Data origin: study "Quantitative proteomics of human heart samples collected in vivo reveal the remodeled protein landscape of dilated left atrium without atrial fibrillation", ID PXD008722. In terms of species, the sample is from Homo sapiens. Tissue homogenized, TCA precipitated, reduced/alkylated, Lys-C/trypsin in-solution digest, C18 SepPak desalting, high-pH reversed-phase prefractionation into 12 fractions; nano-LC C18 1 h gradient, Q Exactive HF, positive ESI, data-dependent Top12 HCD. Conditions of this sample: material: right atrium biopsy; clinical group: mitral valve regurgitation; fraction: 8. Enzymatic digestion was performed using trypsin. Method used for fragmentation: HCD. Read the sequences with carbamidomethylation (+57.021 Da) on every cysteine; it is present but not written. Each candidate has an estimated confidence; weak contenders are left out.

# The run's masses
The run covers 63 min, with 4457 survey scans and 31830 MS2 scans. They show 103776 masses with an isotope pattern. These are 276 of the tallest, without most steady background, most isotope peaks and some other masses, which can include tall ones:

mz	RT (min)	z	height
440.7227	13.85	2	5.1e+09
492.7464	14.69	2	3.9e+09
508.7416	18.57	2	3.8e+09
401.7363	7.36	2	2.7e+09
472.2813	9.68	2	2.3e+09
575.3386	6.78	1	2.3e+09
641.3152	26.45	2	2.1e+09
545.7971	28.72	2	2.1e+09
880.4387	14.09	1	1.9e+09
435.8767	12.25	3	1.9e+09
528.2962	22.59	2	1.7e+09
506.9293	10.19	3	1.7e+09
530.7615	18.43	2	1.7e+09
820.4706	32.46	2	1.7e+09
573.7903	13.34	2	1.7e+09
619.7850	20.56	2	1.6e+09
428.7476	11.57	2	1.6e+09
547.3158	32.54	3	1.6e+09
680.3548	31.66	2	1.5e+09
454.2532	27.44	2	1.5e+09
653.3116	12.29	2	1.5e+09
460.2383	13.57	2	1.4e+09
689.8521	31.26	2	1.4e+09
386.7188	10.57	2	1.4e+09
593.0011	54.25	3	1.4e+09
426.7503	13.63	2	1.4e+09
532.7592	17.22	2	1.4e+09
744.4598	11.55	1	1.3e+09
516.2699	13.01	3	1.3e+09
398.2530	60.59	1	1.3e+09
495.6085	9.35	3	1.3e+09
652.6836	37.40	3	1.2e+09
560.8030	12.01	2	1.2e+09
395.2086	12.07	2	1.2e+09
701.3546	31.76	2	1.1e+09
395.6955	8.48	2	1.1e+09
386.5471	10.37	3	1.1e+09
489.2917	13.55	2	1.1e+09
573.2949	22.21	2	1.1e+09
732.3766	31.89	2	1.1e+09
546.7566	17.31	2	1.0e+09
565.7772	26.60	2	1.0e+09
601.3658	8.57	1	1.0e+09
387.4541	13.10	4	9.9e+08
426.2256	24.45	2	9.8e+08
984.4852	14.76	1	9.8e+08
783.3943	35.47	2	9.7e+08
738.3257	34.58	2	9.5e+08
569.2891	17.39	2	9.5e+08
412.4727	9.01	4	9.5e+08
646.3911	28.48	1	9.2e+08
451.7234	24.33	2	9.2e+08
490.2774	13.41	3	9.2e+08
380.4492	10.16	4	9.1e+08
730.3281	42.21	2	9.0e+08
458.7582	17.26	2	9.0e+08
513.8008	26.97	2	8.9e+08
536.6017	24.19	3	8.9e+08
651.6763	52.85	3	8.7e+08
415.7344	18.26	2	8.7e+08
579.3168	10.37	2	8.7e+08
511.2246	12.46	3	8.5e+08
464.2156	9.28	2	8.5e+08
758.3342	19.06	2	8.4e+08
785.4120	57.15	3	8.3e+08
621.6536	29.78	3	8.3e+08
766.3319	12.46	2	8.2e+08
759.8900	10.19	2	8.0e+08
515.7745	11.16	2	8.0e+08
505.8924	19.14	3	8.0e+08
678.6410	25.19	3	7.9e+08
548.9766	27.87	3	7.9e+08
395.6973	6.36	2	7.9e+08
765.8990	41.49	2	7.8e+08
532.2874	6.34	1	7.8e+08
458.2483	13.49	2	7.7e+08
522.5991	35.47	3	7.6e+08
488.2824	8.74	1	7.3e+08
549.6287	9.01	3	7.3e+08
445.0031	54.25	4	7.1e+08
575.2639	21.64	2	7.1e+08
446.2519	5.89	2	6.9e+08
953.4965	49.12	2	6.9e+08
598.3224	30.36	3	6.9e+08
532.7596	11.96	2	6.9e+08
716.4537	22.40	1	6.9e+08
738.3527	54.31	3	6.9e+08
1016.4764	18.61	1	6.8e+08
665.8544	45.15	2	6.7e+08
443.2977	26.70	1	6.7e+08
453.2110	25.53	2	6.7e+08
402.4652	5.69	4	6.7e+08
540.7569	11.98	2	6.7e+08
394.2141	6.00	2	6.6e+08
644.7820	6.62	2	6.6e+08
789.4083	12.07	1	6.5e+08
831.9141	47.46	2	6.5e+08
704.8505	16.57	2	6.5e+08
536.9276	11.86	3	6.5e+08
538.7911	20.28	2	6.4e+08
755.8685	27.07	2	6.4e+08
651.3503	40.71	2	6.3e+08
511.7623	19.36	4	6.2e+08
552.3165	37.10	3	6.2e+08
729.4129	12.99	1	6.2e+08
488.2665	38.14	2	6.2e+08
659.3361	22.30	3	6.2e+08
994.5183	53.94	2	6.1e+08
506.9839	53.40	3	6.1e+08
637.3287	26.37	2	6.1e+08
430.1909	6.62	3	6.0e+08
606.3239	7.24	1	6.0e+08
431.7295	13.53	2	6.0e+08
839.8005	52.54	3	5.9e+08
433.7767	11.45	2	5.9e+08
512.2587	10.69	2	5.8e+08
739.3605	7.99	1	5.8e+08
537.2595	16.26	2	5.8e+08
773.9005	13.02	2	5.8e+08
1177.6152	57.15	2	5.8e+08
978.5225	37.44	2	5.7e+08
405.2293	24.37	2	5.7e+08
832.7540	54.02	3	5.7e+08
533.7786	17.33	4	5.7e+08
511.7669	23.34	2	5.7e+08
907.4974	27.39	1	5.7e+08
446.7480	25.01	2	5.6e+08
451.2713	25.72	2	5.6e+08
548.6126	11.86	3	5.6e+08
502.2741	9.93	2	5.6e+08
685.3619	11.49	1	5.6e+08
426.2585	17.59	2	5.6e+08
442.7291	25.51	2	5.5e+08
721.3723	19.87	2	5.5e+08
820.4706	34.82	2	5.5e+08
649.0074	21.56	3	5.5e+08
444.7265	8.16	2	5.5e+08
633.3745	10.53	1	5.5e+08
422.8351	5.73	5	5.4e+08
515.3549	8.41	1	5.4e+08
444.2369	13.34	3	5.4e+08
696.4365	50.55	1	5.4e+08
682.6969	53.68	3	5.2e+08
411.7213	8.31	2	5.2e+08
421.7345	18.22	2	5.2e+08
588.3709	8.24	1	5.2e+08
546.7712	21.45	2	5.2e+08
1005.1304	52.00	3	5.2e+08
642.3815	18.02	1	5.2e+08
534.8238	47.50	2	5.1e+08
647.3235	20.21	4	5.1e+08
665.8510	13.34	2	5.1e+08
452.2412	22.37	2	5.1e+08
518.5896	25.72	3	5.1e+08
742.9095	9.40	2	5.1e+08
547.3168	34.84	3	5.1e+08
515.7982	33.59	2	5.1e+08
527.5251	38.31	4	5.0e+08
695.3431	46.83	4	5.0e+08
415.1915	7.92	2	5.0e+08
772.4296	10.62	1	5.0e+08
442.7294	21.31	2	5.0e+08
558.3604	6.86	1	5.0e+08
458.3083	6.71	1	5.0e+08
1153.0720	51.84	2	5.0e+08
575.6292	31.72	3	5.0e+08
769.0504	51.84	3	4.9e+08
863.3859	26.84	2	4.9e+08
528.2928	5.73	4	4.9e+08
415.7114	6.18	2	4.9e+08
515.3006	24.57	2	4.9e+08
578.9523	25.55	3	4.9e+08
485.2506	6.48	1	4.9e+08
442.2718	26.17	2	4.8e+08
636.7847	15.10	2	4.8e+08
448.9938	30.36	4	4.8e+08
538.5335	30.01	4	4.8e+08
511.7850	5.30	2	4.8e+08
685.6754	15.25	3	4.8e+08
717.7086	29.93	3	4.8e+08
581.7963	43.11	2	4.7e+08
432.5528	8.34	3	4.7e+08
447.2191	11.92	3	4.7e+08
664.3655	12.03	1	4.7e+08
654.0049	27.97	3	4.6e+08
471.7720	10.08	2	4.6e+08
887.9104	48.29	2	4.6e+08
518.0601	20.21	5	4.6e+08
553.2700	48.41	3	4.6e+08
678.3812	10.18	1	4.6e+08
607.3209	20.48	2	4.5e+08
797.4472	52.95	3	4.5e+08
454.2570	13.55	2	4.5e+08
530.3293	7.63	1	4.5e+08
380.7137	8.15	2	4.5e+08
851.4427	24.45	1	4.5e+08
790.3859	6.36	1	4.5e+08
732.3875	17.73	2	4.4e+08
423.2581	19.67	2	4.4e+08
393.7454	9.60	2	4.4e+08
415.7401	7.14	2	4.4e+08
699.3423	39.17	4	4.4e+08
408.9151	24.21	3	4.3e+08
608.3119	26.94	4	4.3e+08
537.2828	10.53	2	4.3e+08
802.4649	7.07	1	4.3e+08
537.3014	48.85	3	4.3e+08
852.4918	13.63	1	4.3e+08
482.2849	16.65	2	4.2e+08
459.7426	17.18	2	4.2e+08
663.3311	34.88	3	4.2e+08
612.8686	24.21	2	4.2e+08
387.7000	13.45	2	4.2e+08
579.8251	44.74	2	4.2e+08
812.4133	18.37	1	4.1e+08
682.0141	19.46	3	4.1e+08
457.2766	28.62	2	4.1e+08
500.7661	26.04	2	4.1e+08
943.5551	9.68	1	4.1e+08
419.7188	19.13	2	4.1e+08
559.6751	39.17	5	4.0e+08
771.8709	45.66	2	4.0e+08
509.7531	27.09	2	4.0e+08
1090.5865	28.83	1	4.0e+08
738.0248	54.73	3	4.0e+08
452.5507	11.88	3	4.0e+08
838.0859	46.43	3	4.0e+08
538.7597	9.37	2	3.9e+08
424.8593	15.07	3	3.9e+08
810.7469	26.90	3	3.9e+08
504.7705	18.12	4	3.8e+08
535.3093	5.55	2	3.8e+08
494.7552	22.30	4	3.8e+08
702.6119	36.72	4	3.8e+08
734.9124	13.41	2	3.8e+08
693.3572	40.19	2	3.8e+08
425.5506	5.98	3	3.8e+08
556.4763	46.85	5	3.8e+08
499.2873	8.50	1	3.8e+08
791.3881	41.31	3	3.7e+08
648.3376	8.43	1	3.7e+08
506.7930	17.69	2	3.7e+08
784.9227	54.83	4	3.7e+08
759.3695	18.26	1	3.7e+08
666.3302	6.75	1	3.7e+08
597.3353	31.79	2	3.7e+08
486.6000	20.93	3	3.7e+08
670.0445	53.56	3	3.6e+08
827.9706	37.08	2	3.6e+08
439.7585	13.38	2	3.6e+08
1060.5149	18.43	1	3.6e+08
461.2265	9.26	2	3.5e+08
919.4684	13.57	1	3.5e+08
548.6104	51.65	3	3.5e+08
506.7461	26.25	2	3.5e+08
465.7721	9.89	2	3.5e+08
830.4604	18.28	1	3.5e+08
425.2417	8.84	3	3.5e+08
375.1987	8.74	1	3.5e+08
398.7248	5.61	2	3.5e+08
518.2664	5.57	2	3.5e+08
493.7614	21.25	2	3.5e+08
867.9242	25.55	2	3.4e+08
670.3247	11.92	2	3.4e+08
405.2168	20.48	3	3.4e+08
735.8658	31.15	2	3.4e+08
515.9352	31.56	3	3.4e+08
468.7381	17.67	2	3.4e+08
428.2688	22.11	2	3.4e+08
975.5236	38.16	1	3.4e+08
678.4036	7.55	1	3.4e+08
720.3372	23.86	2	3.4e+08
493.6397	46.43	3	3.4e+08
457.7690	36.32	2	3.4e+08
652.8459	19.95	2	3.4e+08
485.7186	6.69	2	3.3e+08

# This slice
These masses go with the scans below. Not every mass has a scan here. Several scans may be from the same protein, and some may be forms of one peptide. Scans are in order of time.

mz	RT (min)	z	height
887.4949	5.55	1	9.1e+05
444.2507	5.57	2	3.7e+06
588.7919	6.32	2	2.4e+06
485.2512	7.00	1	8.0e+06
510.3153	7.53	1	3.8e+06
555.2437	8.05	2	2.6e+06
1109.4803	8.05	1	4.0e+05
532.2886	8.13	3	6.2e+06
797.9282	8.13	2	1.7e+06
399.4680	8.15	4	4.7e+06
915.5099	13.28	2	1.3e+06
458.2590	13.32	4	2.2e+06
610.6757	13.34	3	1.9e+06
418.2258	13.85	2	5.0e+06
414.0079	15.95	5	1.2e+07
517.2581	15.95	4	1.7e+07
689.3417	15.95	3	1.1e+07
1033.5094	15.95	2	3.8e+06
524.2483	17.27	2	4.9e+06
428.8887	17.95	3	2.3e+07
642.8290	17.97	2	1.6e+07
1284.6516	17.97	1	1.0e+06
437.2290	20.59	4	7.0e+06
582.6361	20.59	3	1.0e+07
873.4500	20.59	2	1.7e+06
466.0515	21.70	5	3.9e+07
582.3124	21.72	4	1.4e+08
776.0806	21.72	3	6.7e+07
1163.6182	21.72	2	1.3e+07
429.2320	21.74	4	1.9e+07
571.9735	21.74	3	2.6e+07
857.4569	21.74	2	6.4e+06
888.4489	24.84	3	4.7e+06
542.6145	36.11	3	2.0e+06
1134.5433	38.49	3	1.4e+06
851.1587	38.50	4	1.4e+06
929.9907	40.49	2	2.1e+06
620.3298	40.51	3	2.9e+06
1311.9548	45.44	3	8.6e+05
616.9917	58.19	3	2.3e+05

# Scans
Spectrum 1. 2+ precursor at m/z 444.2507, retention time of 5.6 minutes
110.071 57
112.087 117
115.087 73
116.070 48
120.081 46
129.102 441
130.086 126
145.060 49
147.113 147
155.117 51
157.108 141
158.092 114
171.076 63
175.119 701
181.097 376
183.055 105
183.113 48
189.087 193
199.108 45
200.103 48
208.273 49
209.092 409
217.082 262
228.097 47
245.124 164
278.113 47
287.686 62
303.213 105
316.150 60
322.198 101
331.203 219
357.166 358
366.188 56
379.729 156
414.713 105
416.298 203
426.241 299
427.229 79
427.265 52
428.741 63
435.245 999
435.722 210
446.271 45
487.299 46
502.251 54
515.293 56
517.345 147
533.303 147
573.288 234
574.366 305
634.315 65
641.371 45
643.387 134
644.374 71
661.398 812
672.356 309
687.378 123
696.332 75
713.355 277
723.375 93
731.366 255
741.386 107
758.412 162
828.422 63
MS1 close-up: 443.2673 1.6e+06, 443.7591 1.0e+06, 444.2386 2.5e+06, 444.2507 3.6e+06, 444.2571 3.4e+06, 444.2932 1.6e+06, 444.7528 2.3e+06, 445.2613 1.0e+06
Likeliest peptide: EPSGTLRK [confident]
Fragment matches: y1 147.113, y2 303.213, y3 416.298, y4 517.345, y5 574.366, y5++ 287.686, y6 661.398, y6++ 331.203, y7++ 379.729, b7 741.386, y1-H2O 129.102, y1-NH3 130.086, y6-H2O 643.387, y6-NH3 644.374, y6-H2O++ 322.198, b2-H2O 209.092, b7-H2O 723.375, a2 199.108, precursor-H2O++ 435.245, imm. R-NH3 112.087

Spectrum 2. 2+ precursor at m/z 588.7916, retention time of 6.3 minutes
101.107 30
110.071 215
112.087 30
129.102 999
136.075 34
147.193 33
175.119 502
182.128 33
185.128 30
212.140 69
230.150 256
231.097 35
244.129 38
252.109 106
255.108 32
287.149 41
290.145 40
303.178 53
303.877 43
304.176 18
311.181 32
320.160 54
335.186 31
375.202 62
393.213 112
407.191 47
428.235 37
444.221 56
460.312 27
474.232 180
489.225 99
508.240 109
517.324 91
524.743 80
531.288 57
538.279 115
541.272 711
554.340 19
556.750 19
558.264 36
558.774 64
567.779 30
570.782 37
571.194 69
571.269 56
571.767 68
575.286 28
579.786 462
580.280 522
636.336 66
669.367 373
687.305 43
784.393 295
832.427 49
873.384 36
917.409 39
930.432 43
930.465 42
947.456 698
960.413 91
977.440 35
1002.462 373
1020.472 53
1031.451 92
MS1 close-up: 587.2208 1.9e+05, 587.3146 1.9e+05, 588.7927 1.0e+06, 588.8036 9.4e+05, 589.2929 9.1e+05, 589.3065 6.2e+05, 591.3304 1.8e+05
Likeliest peptide: KASWEERDR [confident]
Fragment matches: y1 175.119, y2 290.145, y4 575.286, y7 977.440, y7++ 489.225, y8++ 524.743, b7++ 444.221, b8 1002.462, y3-H2O 428.235, y4-NH3 558.264, y5-NH3 687.305, y6-NH3 873.384, y7-NH3 960.413, y8-NH3 1031.451, b2-H2O 182.128, a1 101.107, precursor-H2O++ 579.786, precursor-NH3++ 580.280, imm. R-NH3 112.087

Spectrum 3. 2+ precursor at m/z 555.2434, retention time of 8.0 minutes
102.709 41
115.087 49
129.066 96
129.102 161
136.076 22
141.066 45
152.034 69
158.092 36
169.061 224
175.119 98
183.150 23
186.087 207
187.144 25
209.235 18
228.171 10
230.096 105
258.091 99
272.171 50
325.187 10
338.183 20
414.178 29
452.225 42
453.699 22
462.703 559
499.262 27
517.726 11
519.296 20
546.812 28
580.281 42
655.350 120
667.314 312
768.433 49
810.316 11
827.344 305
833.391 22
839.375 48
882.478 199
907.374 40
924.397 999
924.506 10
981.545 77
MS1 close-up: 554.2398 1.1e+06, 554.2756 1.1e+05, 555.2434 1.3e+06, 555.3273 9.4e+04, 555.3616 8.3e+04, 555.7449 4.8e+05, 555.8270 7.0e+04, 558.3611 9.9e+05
Likeliest peptide: GQPCSQNYR [confident]
Fragment matches: y1 175.119, y2 338.183, y3 452.225, y4 580.281, y5 667.314, y6 827.344, y6++ 414.178, y7 924.397, y7++ 462.703, b2 186.087, y6-NH3 810.316, y7-NH3 907.374, y7-H2O++ 453.699, y8-H2O++ 517.726, b2-NH3 169.061, a2 158.092, int. PC-CO 230.096, int. PC 258.091, imm. Y 136.076

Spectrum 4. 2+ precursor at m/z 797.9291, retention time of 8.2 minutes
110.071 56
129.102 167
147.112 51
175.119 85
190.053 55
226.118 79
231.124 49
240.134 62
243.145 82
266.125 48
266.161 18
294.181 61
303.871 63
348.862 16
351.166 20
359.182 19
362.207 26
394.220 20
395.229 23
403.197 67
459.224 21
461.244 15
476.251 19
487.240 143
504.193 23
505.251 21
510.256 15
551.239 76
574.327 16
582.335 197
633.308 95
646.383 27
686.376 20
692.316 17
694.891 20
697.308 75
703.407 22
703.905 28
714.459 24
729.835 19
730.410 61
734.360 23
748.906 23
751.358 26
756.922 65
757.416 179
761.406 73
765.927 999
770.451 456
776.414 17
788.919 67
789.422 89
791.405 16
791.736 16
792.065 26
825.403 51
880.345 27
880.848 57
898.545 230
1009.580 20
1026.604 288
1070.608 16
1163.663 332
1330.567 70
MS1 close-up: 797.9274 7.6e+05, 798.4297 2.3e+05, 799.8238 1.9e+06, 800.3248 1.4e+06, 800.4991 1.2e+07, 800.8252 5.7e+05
Likeliest peptide: (ac)-M(ox)NKHQKPVLTGQR [confident]
Fragment matches: y1 175.119, y4 461.244, y5 574.327, y7 770.451, y8 898.545, y9 1026.604, y10 1163.663, y10++ 582.335, y11++ 646.383, y12++ 703.407, b1 190.053, b5 697.308, b6 825.403, y9-NH3 1009.580, y12-NH3++ 694.891, b4-CH4SO 505.251, b4-H2O 551.239, b5-CH4SO 633.308, b6-CH4SO 761.406, b9-CH4SO 1070.608, precursor-CH4SO++ 765.927, precursor-H2O++ 788.919, int. NK 243.145, int. HQ 266.125, int. KH 266.161, int. KHQ 394.220, imm. H 110.071, y12++ 13C 703.905, precursor-H2O++ 13C 789.422

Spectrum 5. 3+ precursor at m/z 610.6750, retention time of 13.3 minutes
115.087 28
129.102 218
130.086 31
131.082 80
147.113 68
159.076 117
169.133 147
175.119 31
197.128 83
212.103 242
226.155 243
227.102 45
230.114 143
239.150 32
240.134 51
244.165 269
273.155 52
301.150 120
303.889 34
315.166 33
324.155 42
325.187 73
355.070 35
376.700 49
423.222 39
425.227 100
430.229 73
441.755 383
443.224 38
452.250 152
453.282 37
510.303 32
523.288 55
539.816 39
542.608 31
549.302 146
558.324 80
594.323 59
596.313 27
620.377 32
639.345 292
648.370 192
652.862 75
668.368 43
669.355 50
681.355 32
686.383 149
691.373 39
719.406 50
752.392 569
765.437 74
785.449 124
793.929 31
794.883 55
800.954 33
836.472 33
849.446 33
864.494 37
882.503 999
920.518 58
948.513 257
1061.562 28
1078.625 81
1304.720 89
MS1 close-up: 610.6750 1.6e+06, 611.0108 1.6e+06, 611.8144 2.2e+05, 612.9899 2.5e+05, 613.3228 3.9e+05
Likeliest peptide: ASAAPKPEPVPVQKGEPK [confident]
Fragment matches: y1 147.113, y2 244.165, y4 430.229, y5 558.324, y6 686.383, y7 785.449, y8 882.503, y8++ 441.755, y10 1078.625, y10++ 539.816, y12 1304.720, y12++ 652.862, y14++ 765.437, y15++ 800.954, y16++ 836.472, b2 159.076, b3 230.114, b4 301.150, b8 752.392, b8++ 376.700, b9 849.446, b9++ 425.227, b10 948.513, b11++ 523.288, b16++ 793.929, y1-H2O 129.102, y1-NH3 130.086, y2-H2O 226.155, y6-H2O 668.368, y6-NH3 669.355, y8-H2O 864.494, b3-H2O 212.103, a2 131.082, a4 273.155, a10 920.518, int. PV-CO 169.133, int. PV 197.128, int. PE 227.102, int. AAP 240.134, int. KGE 315.166, int. PEP 324.155, int. PVQ 325.187, int. PEPV 423.222, int. QKGE 443.224, int. PKPE 452.250, int. PVQK 453.282, int. PVQKG 510.303, int. PKPEP 549.302, int. PVQKGE 639.345, int. PKPEPV 648.370

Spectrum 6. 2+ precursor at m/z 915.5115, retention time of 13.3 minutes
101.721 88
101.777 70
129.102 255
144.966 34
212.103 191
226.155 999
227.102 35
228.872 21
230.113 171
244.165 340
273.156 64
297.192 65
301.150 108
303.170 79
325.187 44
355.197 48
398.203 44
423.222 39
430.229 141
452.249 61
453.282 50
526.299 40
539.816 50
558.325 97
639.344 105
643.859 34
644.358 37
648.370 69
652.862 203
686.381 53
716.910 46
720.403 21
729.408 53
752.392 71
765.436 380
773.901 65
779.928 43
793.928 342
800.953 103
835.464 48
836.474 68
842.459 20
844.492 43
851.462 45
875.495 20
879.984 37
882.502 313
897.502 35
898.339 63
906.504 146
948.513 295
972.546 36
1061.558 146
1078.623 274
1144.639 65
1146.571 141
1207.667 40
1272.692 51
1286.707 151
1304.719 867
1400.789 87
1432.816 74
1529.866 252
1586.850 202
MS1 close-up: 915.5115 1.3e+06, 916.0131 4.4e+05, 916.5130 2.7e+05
Same neutral mass as scan 5, in a different charge state and at about the same time. Shared peaks include scan 5's y8, y10, y10++, y12, y12++, y14++, y15++ and y16++.
Likeliest peptide: ASAAPKPEPVPVQKGEPK [confident]
Fragment matches: y2 244.165, y4 430.229, y5 558.325, y6 686.381, y8 882.502, y10 1078.623, y10++ 539.816, y11 1207.667, y12 1304.719, y12++ 652.862, y13 1432.816, y13++ 716.910, y14 1529.866, y14++ 765.436, y15++ 800.953, y16++ 836.474, y17++ 879.984, b3 230.113, b4 301.150, b5 398.203, b6 526.299, b8 752.392, b10 948.513, b12 1144.639, b13 1272.692, b14 1400.789, b15++ 729.408, b16 1586.850, b16++ 793.928, b17++ 842.459, y1-H2O 129.102, y2-H2O 226.155, y3-H2O 355.197, y12-H2O 1286.707, y12-H2O++ 643.859, b3-H2O 212.103, b15-H2O++ 720.403, a4 273.156, precursor-H2O++ 906.504, int. PE 227.102, int. APK 297.192, int. PVQ 325.187, int. PEPV 423.222, int. PKPE 452.249, int. PVQK 453.282, int. PVQKGE 639.344, int. PKPEPV 648.370, y12-H2O++ 13C 644.358

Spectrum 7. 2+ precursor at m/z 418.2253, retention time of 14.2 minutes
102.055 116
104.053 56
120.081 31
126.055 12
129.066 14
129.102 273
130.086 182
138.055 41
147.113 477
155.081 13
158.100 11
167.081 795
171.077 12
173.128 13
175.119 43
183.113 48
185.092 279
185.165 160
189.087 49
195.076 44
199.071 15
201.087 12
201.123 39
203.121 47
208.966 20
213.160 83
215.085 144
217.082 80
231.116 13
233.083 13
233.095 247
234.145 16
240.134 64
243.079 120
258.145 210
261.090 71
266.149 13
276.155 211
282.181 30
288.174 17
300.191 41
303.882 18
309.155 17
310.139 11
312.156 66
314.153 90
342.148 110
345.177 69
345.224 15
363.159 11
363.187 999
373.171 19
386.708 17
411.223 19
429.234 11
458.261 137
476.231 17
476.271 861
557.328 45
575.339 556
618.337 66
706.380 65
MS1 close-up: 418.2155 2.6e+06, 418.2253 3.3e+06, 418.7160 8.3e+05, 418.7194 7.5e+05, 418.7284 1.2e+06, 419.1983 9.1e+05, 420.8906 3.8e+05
Likeliest peptide: not identified

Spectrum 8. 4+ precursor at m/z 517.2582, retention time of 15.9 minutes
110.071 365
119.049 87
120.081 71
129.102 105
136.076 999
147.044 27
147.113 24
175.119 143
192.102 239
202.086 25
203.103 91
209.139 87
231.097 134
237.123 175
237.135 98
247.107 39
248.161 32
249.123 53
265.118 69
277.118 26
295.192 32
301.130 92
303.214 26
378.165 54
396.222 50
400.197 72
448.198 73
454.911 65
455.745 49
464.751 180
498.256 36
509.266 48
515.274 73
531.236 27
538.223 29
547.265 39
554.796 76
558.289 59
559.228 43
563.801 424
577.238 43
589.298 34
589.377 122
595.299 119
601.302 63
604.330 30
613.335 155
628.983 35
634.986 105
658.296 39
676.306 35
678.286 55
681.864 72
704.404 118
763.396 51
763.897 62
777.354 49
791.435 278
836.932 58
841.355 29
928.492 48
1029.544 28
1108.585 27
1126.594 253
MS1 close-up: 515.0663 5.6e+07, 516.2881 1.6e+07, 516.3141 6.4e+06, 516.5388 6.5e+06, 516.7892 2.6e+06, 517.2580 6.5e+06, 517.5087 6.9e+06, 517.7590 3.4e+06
Likeliest peptide: YTEFYHVPTHSDASKKR [confident]
Fragment matches: y1 175.119, y2 303.214, y5 589.377, y5++ 295.192, y6 704.404, y7 791.435, y7++ 396.222, y8 928.492, y8++ 464.751, y9 1029.544, y9++ 515.274, y10 1126.594, y10++ 563.801, y11++ 613.335, y12++ 681.864, y12+++ 454.911, y13++ 763.396, y13+++ 509.266, y14++ 836.932, y14+++ 558.289, y15+++ 601.302, y16+++ 634.986, b2 265.118, b6 841.355, y8-H2O++ 455.745, y10-H2O 1108.585, y10-H2O++ 554.796, y11-H2O++ 604.330, b2-H2O 247.107, a2 237.123, int. TE-CO 203.103, int. HV-CO 209.139, int. TE 231.097, int. HV 237.135, int. EF-CO 249.123, int. EF 277.118, int. YH 301.130, int. TEF 378.165, int. YHV 400.197, int. FYH 448.198, int. PTHSD 538.223, int. FYHV 547.265, int. EFYH 577.238, imm. H 110.071, imm. F 120.081, imm. Y 136.076, y13++ 13C 763.897

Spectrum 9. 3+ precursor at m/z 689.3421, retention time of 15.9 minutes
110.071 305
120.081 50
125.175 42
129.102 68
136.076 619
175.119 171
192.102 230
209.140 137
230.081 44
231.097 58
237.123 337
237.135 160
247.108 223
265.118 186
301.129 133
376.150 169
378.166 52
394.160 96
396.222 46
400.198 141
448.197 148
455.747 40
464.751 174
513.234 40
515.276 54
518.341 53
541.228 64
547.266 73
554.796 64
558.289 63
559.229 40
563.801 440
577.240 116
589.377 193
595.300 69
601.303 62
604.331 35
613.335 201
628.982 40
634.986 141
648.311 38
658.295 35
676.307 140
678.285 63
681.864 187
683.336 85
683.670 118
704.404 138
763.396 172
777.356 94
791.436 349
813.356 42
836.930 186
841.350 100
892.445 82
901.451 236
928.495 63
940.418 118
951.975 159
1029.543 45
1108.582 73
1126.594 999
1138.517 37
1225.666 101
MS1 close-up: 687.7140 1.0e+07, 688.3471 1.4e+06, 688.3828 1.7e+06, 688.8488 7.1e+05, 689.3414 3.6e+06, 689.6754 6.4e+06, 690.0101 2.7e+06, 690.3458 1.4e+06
Same neutral mass as scan 8, in a different charge state and at about the same time. Shared peaks include scan 8's y10++, y11++, y12++, y13++, y14++, y14+++, y15+++ and y16+++.
Likeliest peptide: YTEFYHVPTHSDASKKR [confident]
Fragment matches: y1 175.119, y4 518.341, y5 589.377, y6 704.404, y7 791.436, y7++ 396.222, y8 928.495, y8++ 464.751, y9 1029.543, y9++ 515.276, y10 1126.594, y10++ 563.801, y11 1225.666, y11++ 613.335, y12++ 681.864, y13++ 763.396, y14++ 836.930, y14+++ 558.289, y15++ 901.451, y15+++ 601.303, y16++ 951.975, y16+++ 634.986, b2 265.118, b3 394.160, b4 541.228, b6 841.350, b7 940.418, b9 1138.517, y8-H2O++ 455.747, y10-H2O 1108.582, y10-H2O++ 554.796, y11-H2O++ 604.331, y15-H2O++ 892.445, b2-H2O 247.108, b3-H2O 376.150, a2 237.123, a4 513.234, a6 813.356, precursor-H2O+++ 683.336, precursor-NH3+++ 683.670, int. HV-CO 209.140, int. TE 231.097, int. HV 237.135, int. YH 301.129, int. TEF 378.166, int. YHV 400.198, int. FYH 448.197, int. FYHV 547.266, int. EFYH 577.240, imm. H 110.071, imm. F 120.081, imm. Y 136.076

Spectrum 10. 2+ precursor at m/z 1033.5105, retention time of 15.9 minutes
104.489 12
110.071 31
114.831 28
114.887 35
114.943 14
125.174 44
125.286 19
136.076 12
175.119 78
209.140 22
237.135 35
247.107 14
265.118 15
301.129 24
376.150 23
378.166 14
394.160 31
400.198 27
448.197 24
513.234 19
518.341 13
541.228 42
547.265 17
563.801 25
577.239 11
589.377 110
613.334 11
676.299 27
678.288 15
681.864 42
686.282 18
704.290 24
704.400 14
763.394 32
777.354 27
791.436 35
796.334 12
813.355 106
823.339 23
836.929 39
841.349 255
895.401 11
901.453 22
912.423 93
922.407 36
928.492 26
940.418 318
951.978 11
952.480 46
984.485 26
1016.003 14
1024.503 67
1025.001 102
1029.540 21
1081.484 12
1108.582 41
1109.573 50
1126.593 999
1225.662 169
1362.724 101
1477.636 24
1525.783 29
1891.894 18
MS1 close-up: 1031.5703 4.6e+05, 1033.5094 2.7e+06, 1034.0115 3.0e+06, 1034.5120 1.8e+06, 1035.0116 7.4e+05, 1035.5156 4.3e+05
Same neutral mass as scan 9, at another charge and at about the same time. Shared peaks include that scan's y10++, y11, y11++, y12++, y13++, y14++, y15++ and y16++.
Likeliest peptide: YTEFYHVPTHSDASKKR [confident]
Fragment matches: y1 175.119, y4 518.341, y5 589.377, y6 704.400, y7 791.436, y8 928.492, y9 1029.540, y10 1126.593, y10++ 563.801, y11 1225.662, y11++ 613.334, y12 1362.724, y12++ 681.864, y13 1525.783, y13++ 763.394, y14++ 836.929, y15++ 901.453, y16++ 951.978, b2 265.118, b3 394.160, b4 541.228, b5 704.290, b6 841.349, b7 940.418, b12 1477.636, b16 1891.894, y10-H2O 1108.582, y10-NH3 1109.573, b2-H2O 247.107, b3-H2O 376.150, b5-H2O 686.282, b6-H2O 823.339, b7-H2O 922.407, a4 513.234, a5 676.299, a6 813.355, a7 912.423, precursor-H2O++ 1024.503, precursor-NH3++ 1025.001, int. HV-CO 209.140, int. HV 237.135, int. YH 301.129, int. TEF 378.166, int. YHV 400.198, int. FYH 448.197, int. FYHV 547.265, int. EFYH 577.239, imm. H 110.071, imm. Y 136.076

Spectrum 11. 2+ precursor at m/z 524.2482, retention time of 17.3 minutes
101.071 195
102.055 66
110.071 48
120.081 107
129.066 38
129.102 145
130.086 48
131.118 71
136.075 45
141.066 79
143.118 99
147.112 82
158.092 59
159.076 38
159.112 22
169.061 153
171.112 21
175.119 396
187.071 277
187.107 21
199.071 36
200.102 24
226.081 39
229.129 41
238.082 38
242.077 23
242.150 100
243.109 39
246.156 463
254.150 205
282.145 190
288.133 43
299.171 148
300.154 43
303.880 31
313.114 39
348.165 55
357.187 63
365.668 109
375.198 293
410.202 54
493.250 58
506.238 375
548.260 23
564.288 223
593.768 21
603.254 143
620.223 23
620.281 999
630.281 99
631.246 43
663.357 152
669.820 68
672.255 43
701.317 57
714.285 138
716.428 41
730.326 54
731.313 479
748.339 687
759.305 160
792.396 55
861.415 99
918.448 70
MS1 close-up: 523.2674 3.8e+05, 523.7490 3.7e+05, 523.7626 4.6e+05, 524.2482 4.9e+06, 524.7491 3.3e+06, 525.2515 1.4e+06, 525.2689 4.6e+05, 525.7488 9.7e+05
Likeliest peptide: EGLQNMEAR [confident]
Fragment matches: y1 175.119, y2 246.156, y3 375.198, y4 506.238, y5 620.281, y6 748.339, y7 861.415, y8 918.448, b2 187.071, b3 300.154, y1-NH3 158.092, y2-NH3 229.129, y3-H2O 357.187, y5-NH3 603.254, y6-H2O 730.326, y6-NH3 731.313, y6-H2O++ 365.668, b2-H2O 169.061, b3-H2O 282.145, b4-H2O 410.202, a1 102.055, a2 159.076, int. GL-CO 143.118, int. GL 171.112, int. LQ 242.150, int. QN 243.109, int. GLQ 299.171, imm. Q 101.071

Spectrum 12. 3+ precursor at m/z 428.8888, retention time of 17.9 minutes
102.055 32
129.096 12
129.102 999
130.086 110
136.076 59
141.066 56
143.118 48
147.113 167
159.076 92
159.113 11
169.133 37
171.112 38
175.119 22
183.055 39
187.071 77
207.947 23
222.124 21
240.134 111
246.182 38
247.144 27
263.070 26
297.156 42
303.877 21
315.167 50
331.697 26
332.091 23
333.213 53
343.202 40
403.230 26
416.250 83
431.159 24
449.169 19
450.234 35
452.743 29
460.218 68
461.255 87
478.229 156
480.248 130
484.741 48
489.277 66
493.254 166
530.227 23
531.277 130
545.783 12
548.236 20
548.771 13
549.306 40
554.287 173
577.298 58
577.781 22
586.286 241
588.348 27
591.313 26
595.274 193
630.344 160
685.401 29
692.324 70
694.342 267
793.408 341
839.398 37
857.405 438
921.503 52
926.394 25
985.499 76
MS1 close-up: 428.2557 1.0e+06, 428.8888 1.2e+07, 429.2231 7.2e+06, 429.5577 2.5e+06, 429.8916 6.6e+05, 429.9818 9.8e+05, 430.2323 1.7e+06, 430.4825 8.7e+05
Likeliest peptide: IGEKYVDM(ox)SVK [confident]
Fragment matches: y1 147.113, y2 246.182, y3 333.213, y4 480.248, y5 595.274, y6 694.342, y7 857.405, y8 985.499, y8++ 493.254, y10++ 586.286, b2 171.112, b5 591.313, y1-H2O 129.102, y1-NH3 130.086, y4-CH4SO 416.250, y5-CH4SO 531.277, y6-CH4SO 630.344, y7-CH4SO 793.408, y7-H2O 839.398, y8-CH4SO 921.503, y8-CH4SO++ 461.255, y8-NH3++ 484.741, y9-H2O++ 548.771, y10-CH4SO++ 554.287, a2 143.118, int. GEK-H2O 297.156, int. GEK 315.167, int. VDM(ox)S 449.169, int. GEKY 478.229, imm. E 102.055, imm. Y 136.076

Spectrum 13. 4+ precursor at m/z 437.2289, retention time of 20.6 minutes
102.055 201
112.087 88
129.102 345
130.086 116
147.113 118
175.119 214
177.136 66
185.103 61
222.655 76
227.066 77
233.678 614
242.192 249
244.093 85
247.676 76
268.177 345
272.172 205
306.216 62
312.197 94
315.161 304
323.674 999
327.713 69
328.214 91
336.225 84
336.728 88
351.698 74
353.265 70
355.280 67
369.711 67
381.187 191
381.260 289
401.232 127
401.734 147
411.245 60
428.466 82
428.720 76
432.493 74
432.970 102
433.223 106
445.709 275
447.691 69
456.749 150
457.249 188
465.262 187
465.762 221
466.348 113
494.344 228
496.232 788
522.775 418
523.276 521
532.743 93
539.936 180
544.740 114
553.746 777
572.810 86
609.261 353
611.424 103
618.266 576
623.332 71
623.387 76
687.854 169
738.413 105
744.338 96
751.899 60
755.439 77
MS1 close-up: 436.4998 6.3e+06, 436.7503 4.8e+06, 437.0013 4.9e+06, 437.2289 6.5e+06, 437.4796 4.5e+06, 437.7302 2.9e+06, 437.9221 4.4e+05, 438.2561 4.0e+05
Likeliest peptide: KRLIEDTEDW(diox)RPR [probable]
Fragment matches: y1 175.119, y2 272.172, y4++ 323.674, y5++ 381.187, y6++ 445.709, y7++ 496.232, y8++ 553.746, y9++ 618.266, y12+++ 539.936, b6 755.439, y3-NH3 411.245, y4-NH3++ 315.161, y5-NH3 744.338, y8-H2O++ 544.740, y9-H2O++ 609.261, b2-NH3 268.177, b3-NH3 381.260, b4-NH3 494.344, b4-NH3++ 247.676, b5-NH3 623.387, b5-NH3++ 312.197, b6-NH3 738.413, b6-NH3++ 369.711, precursor-NH3++++ 432.970, imm. E 102.055, imm. R-NH3 112.087, precursor-NH3++++ 13C 433.223

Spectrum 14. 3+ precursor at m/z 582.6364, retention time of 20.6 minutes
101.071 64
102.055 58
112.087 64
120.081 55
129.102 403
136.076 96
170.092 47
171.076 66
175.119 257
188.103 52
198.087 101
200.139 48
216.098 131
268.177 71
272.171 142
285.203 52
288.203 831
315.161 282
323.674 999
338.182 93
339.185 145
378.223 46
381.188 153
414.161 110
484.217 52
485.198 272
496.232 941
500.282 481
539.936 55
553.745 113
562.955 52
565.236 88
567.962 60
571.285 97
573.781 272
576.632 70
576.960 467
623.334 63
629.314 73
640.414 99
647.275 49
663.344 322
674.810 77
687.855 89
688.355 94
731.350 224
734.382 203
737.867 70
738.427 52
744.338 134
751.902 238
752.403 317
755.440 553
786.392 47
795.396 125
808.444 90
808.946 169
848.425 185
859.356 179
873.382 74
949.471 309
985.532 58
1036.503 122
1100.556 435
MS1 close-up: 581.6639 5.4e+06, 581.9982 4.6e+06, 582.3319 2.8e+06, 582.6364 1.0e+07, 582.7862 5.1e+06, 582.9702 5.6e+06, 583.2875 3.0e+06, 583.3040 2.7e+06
Same neutral mass as scan 13, in a different charge state and at about the same time. The peaks in common include that scan's b6, y1, y2, y4++, y5++, y7++, y8++ and y12+++.
Likeliest peptide: KRLIEDTEDW(diox)RPR [probable]
Fragment matches: y1 175.119, y2 272.171, y4++ 323.674, y5++ 381.188, y7++ 496.232, y8++ 553.745, y10++ 674.810, y11++ 731.350, y12+++ 539.936, b2 285.203, b5 640.414, b6 755.440, b6++ 378.223, b8 985.532, b9 1100.556, b11++ 737.867, b12++ 786.392, y4-NH3 629.314, y4-NH3++ 315.161, y5-NH3 744.338, y6-NH3 873.382, b2-NH3 268.177, precursor-H2O+++ 576.632, precursor-NH3+++ 576.960, imm. E 102.055, imm. R-NH3 112.087

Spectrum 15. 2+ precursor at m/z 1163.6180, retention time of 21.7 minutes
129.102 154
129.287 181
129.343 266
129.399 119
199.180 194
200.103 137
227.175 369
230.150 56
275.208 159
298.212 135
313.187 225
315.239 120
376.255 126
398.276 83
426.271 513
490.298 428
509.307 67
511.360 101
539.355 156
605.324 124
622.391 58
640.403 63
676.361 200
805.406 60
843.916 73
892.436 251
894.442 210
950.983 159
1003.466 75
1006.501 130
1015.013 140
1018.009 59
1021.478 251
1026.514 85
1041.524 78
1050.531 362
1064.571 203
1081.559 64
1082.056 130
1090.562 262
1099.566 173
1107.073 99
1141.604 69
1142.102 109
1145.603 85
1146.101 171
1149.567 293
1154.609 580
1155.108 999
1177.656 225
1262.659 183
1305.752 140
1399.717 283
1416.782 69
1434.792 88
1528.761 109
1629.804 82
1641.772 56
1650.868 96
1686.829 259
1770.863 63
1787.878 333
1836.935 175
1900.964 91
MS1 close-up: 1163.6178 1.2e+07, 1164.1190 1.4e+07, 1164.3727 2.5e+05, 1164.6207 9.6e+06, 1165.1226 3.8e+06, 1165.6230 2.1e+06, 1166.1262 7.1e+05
Likeliest peptide: ILAQITGTEHLKESEADNTKK [confident]
Fragment matches: y2 275.208, y3 376.255, y4 490.298, y5 605.324, y6 676.361, y7 805.406, y8 892.436, y9 1021.478, y10 1149.567, y11 1262.659, y12 1399.717, y13 1528.761, y14 1629.804, y15 1686.829, y15++ 843.916, y16 1787.878, y16++ 894.442, y17 1900.964, y17++ 950.983, y18++ 1015.013, y19++ 1050.531, y20++ 1107.073, b2 227.175, b3 298.212, b4 426.271, b5 539.355, b6 640.403, b10 1064.571, b11 1177.656, b12 1305.752, b13 1434.792, b15 1650.868, b17 1836.935, b19++ 1026.514, b20++ 1090.562, y1-H2O 129.102, y9-H2O 1003.466, y16-NH3 1770.863, y18-NH3++ 1006.501, y19-H2O++ 1041.524, b6-H2O 622.391, b13-H2O 1416.782, b19-NH3++ 1018.009, b20-H2O++ 1081.559, b20-NH3++ 1082.056, a2 199.180, a4 398.276, a5 511.360, precursor-H2O++ 1154.609, precursor-NH3++ 1155.108, int. AQ 200.103, int. TK 230.150, int. LAQ 313.187

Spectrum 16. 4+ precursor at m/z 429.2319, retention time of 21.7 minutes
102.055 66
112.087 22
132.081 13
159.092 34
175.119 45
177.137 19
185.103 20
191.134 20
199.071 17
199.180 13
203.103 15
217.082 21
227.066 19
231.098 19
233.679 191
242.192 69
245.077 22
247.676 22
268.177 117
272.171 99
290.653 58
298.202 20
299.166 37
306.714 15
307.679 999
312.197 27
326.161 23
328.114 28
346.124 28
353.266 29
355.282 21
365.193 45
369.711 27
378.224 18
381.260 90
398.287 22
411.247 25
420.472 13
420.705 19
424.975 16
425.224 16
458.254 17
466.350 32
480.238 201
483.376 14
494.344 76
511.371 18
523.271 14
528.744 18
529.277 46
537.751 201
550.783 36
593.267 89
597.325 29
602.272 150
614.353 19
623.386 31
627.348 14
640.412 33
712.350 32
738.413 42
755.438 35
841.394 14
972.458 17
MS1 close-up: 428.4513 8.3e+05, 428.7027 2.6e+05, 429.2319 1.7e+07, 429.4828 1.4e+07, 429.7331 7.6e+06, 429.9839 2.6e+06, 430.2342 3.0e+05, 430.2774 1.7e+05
Against scan 13, this peptide measures about 31.99 Da lighter. Recurring here: that scan's b6, y1 and y2. Shifted by that mass, divided by the ion's charge: scan 13's y4++ to 307.679, y5++ to 365.193, y7++ to 480.238, y8++ to 537.751, y9++ to 602.272.
Likeliest peptide: KRLIEDTEDWRPR [confident]
Fragment matches: y1 175.119, y2 272.171, y4 614.353, y4++ 307.679, y5++ 365.193, y7++ 480.238, y8++ 537.751, y9++ 602.272, y12+++ 529.277, b3 398.287, b4 511.371, b5 640.412, b6 755.438, b6++ 378.224, b9++ 550.783, y3-NH3 411.247, y4-NH3 597.325, y4-NH3++ 299.166, y5-NH3 712.350, y6-NH3 841.394, y6-H2O++ 420.705, y8-H2O++ 528.744, y9-H2O++ 593.267, b2-NH3 268.177, b3-NH3 381.260, b3-NH3++ 191.134, b4-NH3 494.344, b4-NH3++ 247.676, b5-NH3 623.386, b5-NH3++ 312.197, b6-NH3 738.413, b6-NH3++ 369.711, a4 483.376, precursor-NH3++++ 424.975, int. DT-H2O 199.071, int. TE-CO 203.103, int. DT 217.082, int. ED-H2O 227.066, int. TE 231.098, int. ED 245.077, int. EDT-H2O 328.114, int. EDT 346.124, imm. E 102.055, imm. R-NH3 112.087, imm. W 159.092, precursor-NH3++++ 13C 425.224

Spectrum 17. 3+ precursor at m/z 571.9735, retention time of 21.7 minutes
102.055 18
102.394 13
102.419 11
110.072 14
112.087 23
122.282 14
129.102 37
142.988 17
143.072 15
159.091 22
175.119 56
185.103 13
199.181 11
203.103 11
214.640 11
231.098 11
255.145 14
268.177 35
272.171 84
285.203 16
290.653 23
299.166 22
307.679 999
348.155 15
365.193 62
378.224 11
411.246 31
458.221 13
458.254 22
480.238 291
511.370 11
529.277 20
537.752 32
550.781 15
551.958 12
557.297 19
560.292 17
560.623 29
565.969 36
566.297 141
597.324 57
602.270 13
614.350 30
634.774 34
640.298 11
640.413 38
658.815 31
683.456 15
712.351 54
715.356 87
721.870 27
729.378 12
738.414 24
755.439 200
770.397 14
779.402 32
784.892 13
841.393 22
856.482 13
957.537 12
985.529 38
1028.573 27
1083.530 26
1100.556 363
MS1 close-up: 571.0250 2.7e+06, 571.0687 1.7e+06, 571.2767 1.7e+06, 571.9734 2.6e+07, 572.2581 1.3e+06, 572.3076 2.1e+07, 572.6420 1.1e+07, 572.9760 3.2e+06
The same neutral mass as scan 16, in a different charge state and at about the same time. The peaks in common include scan 16's y2, y4, y4++, y5++, y7++, y8++, y9++ and y12+++.
Likeliest peptide: KRLIEDTEDWRPR [confident]
Fragment matches: y1 175.119, y2 272.171, y3++ 214.640, y4 614.350, y4++ 307.679, y5 729.378, y5++ 365.193, y7++ 480.238, y8++ 537.752, y9++ 602.270, y10++ 658.815, y11++ 715.356, y12+++ 529.277, b2 285.203, b4 511.370, b5 640.413, b6 755.439, b6++ 378.224, b7 856.482, b8 985.529, b9 1100.556, b9++ 550.781, b11++ 721.870, b12++ 770.397, y2-NH3 255.145, y3-NH3 411.246, y4-NH3 597.324, y4-NH3++ 299.166, y5-NH3 712.351, y6-NH3 841.393, y12-NH3++ 784.892, b2-NH3 268.177, b6-NH3 738.414, b9-NH3 1083.530, a8 957.537, precursor-H2O+++ 565.969, precursor-NH3+++ 566.297, int. TE-CO 203.103, int. TE 231.098, imm. E 102.055, imm. R-NH3 112.087, imm. W 159.091

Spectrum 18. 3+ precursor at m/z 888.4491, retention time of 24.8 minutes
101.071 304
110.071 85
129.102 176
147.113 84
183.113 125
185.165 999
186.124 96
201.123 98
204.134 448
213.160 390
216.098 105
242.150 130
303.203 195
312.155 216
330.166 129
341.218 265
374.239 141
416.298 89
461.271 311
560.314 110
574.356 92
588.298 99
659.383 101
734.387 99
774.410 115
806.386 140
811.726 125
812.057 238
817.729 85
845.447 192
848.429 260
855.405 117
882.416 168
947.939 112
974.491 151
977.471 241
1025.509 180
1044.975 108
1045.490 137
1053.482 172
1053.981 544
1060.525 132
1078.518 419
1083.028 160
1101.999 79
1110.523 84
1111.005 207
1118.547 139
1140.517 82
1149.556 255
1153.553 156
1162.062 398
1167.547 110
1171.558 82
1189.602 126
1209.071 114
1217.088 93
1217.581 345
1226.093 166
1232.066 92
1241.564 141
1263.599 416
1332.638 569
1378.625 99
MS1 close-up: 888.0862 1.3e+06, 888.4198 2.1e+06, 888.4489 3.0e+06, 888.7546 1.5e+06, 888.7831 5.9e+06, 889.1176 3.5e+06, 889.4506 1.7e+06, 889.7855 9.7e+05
Likeliest peptide: VIQSADSKTKENVNATENCISAVGK [confident]
Fragment matches: y1 147.113, y2 204.134, y3 303.203, y4 374.239, y5 461.271, y6 574.356, y7 734.387, y8 848.429, y9 977.471, y10 1078.518, y11 1149.556, y12 1263.599, y19++ 1025.509, y20++ 1083.028, y21++ 1118.547, y22++ 1162.062, y23++ 1226.093, y23+++ 817.729, b2 213.160, b3 341.218, b19++ 1045.490, y1-H2O 129.102, y2-H2O 186.124, y22-NH3++ 1153.553, y23-H2O++ 1217.088, y23-NH3++ 1217.581, a2 185.165, int. IS-H2O 183.113, int. IS 201.123, int. QS 216.098, int. IQ 242.150, imm. Q 101.071

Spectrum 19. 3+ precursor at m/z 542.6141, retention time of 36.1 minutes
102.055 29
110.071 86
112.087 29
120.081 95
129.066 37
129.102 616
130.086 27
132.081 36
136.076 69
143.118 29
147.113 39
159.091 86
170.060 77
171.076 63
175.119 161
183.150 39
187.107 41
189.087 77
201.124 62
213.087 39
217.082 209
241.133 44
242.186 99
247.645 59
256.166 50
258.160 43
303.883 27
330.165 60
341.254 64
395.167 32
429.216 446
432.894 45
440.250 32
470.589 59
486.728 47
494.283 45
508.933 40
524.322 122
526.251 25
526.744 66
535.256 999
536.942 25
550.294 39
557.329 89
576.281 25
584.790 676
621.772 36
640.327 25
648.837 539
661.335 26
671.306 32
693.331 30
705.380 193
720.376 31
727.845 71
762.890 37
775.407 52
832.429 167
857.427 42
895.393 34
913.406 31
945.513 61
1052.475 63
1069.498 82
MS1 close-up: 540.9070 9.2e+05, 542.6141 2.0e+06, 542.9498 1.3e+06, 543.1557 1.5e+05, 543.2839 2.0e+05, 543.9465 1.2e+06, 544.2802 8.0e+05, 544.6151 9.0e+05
Likeliest peptide: TVDLKPDW(kyn)GKGYSR [possible]
Fragment matches: y1 175.119, y7 857.427, y7++ 429.216, y8++ 486.728, y9 1069.498, y9++ 535.256, y13++ 762.890, y13+++ 508.933, b2 201.124, b5 557.329, y9-NH3 1052.475, y9-H2O++ 526.251, y9-NH3++ 526.744, precursor-NH3+++ 536.942, imm. R-NH3 112.087, imm. Y 136.076, imm. W 159.091

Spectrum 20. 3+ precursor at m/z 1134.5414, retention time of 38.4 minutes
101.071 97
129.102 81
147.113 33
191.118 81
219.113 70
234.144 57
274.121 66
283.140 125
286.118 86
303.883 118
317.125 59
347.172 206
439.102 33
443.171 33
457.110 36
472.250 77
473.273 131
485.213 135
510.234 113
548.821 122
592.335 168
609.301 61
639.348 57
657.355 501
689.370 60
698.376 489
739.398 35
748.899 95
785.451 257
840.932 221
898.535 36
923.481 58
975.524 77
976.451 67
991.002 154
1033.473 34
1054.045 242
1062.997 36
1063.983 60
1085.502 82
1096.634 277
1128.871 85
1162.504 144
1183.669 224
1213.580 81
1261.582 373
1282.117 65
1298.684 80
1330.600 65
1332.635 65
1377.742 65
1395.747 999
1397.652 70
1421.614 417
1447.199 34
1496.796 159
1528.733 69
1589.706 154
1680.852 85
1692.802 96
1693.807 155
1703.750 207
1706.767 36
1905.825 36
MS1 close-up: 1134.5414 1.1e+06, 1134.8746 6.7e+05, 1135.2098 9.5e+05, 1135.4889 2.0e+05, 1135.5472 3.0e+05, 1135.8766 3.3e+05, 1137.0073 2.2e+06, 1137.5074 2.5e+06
Likeliest peptide: AFQYVETHGEVCPANW(ox)TPDSPTIKPSPAASK [probable]
Fragment matches: y1 147.113, y2 234.144, y5 473.273, y7 657.355, y8 785.451, y9 898.535, y11 1096.634, y11++ 548.821, y12 1183.669, y12++ 592.335, y13 1298.684, y14 1395.747, y14++ 698.376, y15 1496.796, y15++ 748.899, y19++ 991.002, y23++ 1213.580, y24++ 1282.117, y25++ 1332.635, b2 219.113, b3 347.172, b4 510.234, b5 609.301, b8 976.451, b9 1033.473, b10 1162.504, b11 1261.582, b12 1421.614, b14 1589.706, b15 1703.750, b16 1905.825, y1-H2O 129.102, y7-H2O 639.348, y14-H2O 1377.742, y14-H2O++ 689.370, y16-H2O 1680.852, y16-H2O++ 840.932, a2 191.118, precursor-NH3+++ 1128.871, int. PAN 283.140, int. NW(ox) 317.125, int. CPAN 443.171, int. PANW(ox) 485.213, imm. Q 101.071

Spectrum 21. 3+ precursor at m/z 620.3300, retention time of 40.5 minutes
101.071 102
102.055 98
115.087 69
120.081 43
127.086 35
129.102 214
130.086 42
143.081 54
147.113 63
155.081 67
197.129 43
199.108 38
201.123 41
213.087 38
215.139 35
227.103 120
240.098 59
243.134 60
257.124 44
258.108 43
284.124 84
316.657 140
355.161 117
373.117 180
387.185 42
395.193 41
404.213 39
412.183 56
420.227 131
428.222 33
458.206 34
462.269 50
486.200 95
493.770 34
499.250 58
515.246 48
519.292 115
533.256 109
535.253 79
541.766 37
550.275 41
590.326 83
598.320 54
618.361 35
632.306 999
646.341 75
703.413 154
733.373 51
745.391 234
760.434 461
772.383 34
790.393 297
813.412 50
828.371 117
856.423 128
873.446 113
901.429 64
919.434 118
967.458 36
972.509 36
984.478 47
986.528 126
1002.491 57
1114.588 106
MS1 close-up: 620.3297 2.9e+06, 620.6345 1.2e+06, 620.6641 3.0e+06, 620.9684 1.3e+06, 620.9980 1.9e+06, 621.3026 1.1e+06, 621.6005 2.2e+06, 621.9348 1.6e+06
Likeliest peptide: AAVKGYLGPEQLPDCLK [confident]
Fragment matches: y1 147.113, y3 420.227, y4 535.253, y5 632.306, y5++ 316.657, y6 745.391, y7 873.446, y8 1002.491, y9++ 550.275, b2 143.081, b6 590.326, b7 703.413, b8 760.434, b10 986.528, b10++ 493.770, b11 1114.588, y1-H2O 129.102, y1-NH3 130.086, y7-NH3 856.423, y7-H2O++ 428.222, y8-H2O 984.478, y9-NH3++ 541.766, a2 115.087, int. GP-CO 127.086, int. GP 155.081, int. PE-CO 199.108, int. PD 213.087, int. PE 227.103, int. EQ-H2O 240.098, int. EQ 258.108, int. GPE 284.124, int. PEQ 355.161, int. PDC 373.117, int. GPEQ 412.183, int. KGYL 462.269, int. LPDC 486.200, imm. Q 101.071, imm. E 102.055
Looks chimeric with: LEQQVDDLEGSLEQEK, 3+, precursor 620.63. Ions: b2 243.134, y3 404.213, b4 499.250, y4 533.256, b5 598.320, y5 646.341, y6 733.373, y7 790.393, b7 828.371, y8 919.434

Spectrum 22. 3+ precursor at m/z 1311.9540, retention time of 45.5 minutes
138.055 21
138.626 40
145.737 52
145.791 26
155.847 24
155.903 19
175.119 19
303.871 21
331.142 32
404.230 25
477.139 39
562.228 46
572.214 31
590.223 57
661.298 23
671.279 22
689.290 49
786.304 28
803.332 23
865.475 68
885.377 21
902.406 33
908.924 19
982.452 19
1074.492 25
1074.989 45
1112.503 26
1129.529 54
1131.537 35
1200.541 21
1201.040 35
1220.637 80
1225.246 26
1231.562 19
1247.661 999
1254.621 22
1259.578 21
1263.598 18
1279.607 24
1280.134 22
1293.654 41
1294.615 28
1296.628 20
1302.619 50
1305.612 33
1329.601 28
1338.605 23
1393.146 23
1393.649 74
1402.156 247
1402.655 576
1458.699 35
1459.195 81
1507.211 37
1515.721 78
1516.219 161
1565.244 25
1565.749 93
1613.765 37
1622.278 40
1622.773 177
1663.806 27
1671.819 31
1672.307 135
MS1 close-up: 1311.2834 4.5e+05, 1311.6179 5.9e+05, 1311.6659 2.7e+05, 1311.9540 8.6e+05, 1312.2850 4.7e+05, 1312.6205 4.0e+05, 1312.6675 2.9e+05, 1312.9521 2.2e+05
Likeliest peptide: GSDCGIVNVNIPTSGAEIGGAFGGEKHTGGGRESGSDAWK at M+2 [probable]
Fragment matches: y3 404.230, y22++ 1074.492, y26++ 1259.578, y29++ 1402.156, y30++ 1458.699, y31++ 1515.721, y32++ 1565.244, y33++ 1622.278, y34++ 1671.819, b5 477.139, b6 590.223, b7 689.290, b8 803.332, b9 902.406, b11 1129.529, y11-H2O 1131.537, y29-H2O++ 1393.146, y29-NH3++ 1393.649, y31-NH3++ 1507.211, y33-NH3++ 1613.765, b6-H2O 572.214, b7-H2O 671.279, b8-NH3 786.304, b9-NH3 885.377, b11-NH3 1112.503, a6 562.228, a7 661.298, precursor-NH3+++ 1305.612, int. CGI 331.142, y22++ 13C 1074.989, y29++ 13C 1402.655, y30++ 13C 1459.195, y31++ 13C 1516.219, y32++ 13C 1565.749, y33++ 13C 1622.773, y34++ 13C 1672.307

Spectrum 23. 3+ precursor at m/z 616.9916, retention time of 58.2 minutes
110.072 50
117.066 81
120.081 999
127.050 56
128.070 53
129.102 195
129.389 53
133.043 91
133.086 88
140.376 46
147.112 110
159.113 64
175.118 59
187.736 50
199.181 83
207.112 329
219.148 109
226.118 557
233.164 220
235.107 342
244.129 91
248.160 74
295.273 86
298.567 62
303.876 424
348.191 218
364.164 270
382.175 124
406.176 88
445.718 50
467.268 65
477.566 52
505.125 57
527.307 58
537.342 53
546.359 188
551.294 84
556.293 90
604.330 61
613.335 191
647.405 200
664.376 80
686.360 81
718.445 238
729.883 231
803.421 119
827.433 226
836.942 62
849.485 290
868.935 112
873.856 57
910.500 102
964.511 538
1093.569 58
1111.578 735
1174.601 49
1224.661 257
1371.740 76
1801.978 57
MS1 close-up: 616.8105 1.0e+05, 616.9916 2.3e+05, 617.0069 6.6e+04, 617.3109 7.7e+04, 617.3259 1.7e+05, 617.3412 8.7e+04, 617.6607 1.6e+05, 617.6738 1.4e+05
Likeliest peptide: GSVFSFLFDMATGKLTK [confident]
Fragment matches: y1 147.112, y2 248.160, y5 546.359, y6 647.405, y7 718.445, y8 849.485, y9 964.511, y10 1111.578, y10++ 556.293, y11 1224.661, y12 1371.740, y13++ 729.883, y14++ 803.421, b3 244.129, y1-H2O 129.102, y10-H2O 1093.569, b2-H2O 127.050, b3-H2O 226.118, a2 117.066, int. FS-CO 207.112, int. FS 235.107, int. SFL 348.191, int. FSF-H2O 364.164, int. FSF 382.175, imm. F 120.081

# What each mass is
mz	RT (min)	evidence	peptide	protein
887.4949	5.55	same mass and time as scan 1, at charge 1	EPSGTLRK	MRPS22
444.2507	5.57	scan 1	EPSGTLRK	MRPS22
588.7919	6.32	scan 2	KASWEERDR	MRPS22
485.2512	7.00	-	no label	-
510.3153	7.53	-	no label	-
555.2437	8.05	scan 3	GQPCSQNYR	PPA2
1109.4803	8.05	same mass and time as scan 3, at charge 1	GQPCSQNYR	PPA2
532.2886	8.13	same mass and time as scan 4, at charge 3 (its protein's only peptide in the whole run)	(ac)-M(ox)NKHQKPVLTGQR	BZW2 (rests on one peptide)
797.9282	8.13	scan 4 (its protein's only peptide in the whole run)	(ac)-M(ox)NKHQKPVLTGQR	BZW2 (rests on one peptide)
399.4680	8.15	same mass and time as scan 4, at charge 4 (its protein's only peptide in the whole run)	(ac)-M(ox)NKHQKPVLTGQR	BZW2 (rests on one peptide)
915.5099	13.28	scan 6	ASAAPKPEPVPVQKGEPK	PDLIM5
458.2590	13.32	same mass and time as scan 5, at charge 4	ASAAPKPEPVPVQKGEPK	PDLIM5
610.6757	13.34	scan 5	ASAAPKPEPVPVQKGEPK	PDLIM5
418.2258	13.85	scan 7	no label	-
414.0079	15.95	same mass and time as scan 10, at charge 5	YTEFYHVPTHSDASKKR	PDLIM5
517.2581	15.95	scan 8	YTEFYHVPTHSDASKKR	PDLIM5
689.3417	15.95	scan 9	YTEFYHVPTHSDASKKR	PDLIM5
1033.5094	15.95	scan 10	YTEFYHVPTHSDASKKR	PDLIM5
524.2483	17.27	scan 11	EGLQNMEAR	STIP1
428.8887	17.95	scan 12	IGEKYVDM(ox)SVK	ATP5PO
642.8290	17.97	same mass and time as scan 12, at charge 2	IGEKYVDM(ox)SVK	ATP5PO
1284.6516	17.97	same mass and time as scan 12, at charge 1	IGEKYVDM(ox)SVK	ATP5PO
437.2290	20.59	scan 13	KRLIEDTEDW(diox)RPR	PDLIM5
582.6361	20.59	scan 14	KRLIEDTEDW(diox)RPR	PDLIM5
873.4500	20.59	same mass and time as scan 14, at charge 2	KRLIEDTEDW(diox)RPR	PDLIM5
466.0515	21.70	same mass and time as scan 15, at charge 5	ILAQITGTEHLKESEADNTKK	PDLIM5
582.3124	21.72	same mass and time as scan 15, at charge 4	ILAQITGTEHLKESEADNTKK	PDLIM5
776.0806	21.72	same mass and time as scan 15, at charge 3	ILAQITGTEHLKESEADNTKK	PDLIM5
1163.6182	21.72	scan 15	ILAQITGTEHLKESEADNTKK	PDLIM5
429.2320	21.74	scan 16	KRLIEDTEDWRPR	PDLIM5
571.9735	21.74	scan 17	KRLIEDTEDWRPR	PDLIM5
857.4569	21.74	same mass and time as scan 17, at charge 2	KRLIEDTEDWRPR	PDLIM5
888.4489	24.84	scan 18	VIQSADSKTKENVNATENCISAVGK	IPO5
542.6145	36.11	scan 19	TVDLKPDW(kyn)GKGYSR (only a guess)	STIP1, if the peptide is right
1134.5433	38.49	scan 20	AFQYVETHGEVCPANW(ox)TPDSPTIKPSPAASK	PRDX3
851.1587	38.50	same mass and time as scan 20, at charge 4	AFQYVETHGEVCPANW(ox)TPDSPTIKPSPAASK	PRDX3
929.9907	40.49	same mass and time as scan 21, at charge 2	AAVKGYLGPEQLPDCLK	MDH2
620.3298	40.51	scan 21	AAVKGYLGPEQLPDCLK	MDH2
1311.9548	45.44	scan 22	GSDCGIVNVNIPTSGAEIGGAFGGEKHTGGGRESGSDAWK at M+2	ALDH7A1
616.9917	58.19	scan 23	GSVFSFLFDMATGKLTK	WDR13

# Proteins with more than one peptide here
- Scans 1 and 2: 2 peptides of Small ribosomal subunit protein mS22 (MRPS22, P82650). These scans cover residues 176-191 of its 360 residues.
- Scans 5, 6, 8, 9, 10, 13, 14, 15, 16 and 17: 4 peptides of PDZ and LIM domain protein 5 (PDLIM5, Q96HC4). These scans cover residues 84-101, 247-274 and 285-305 of its 596 residues.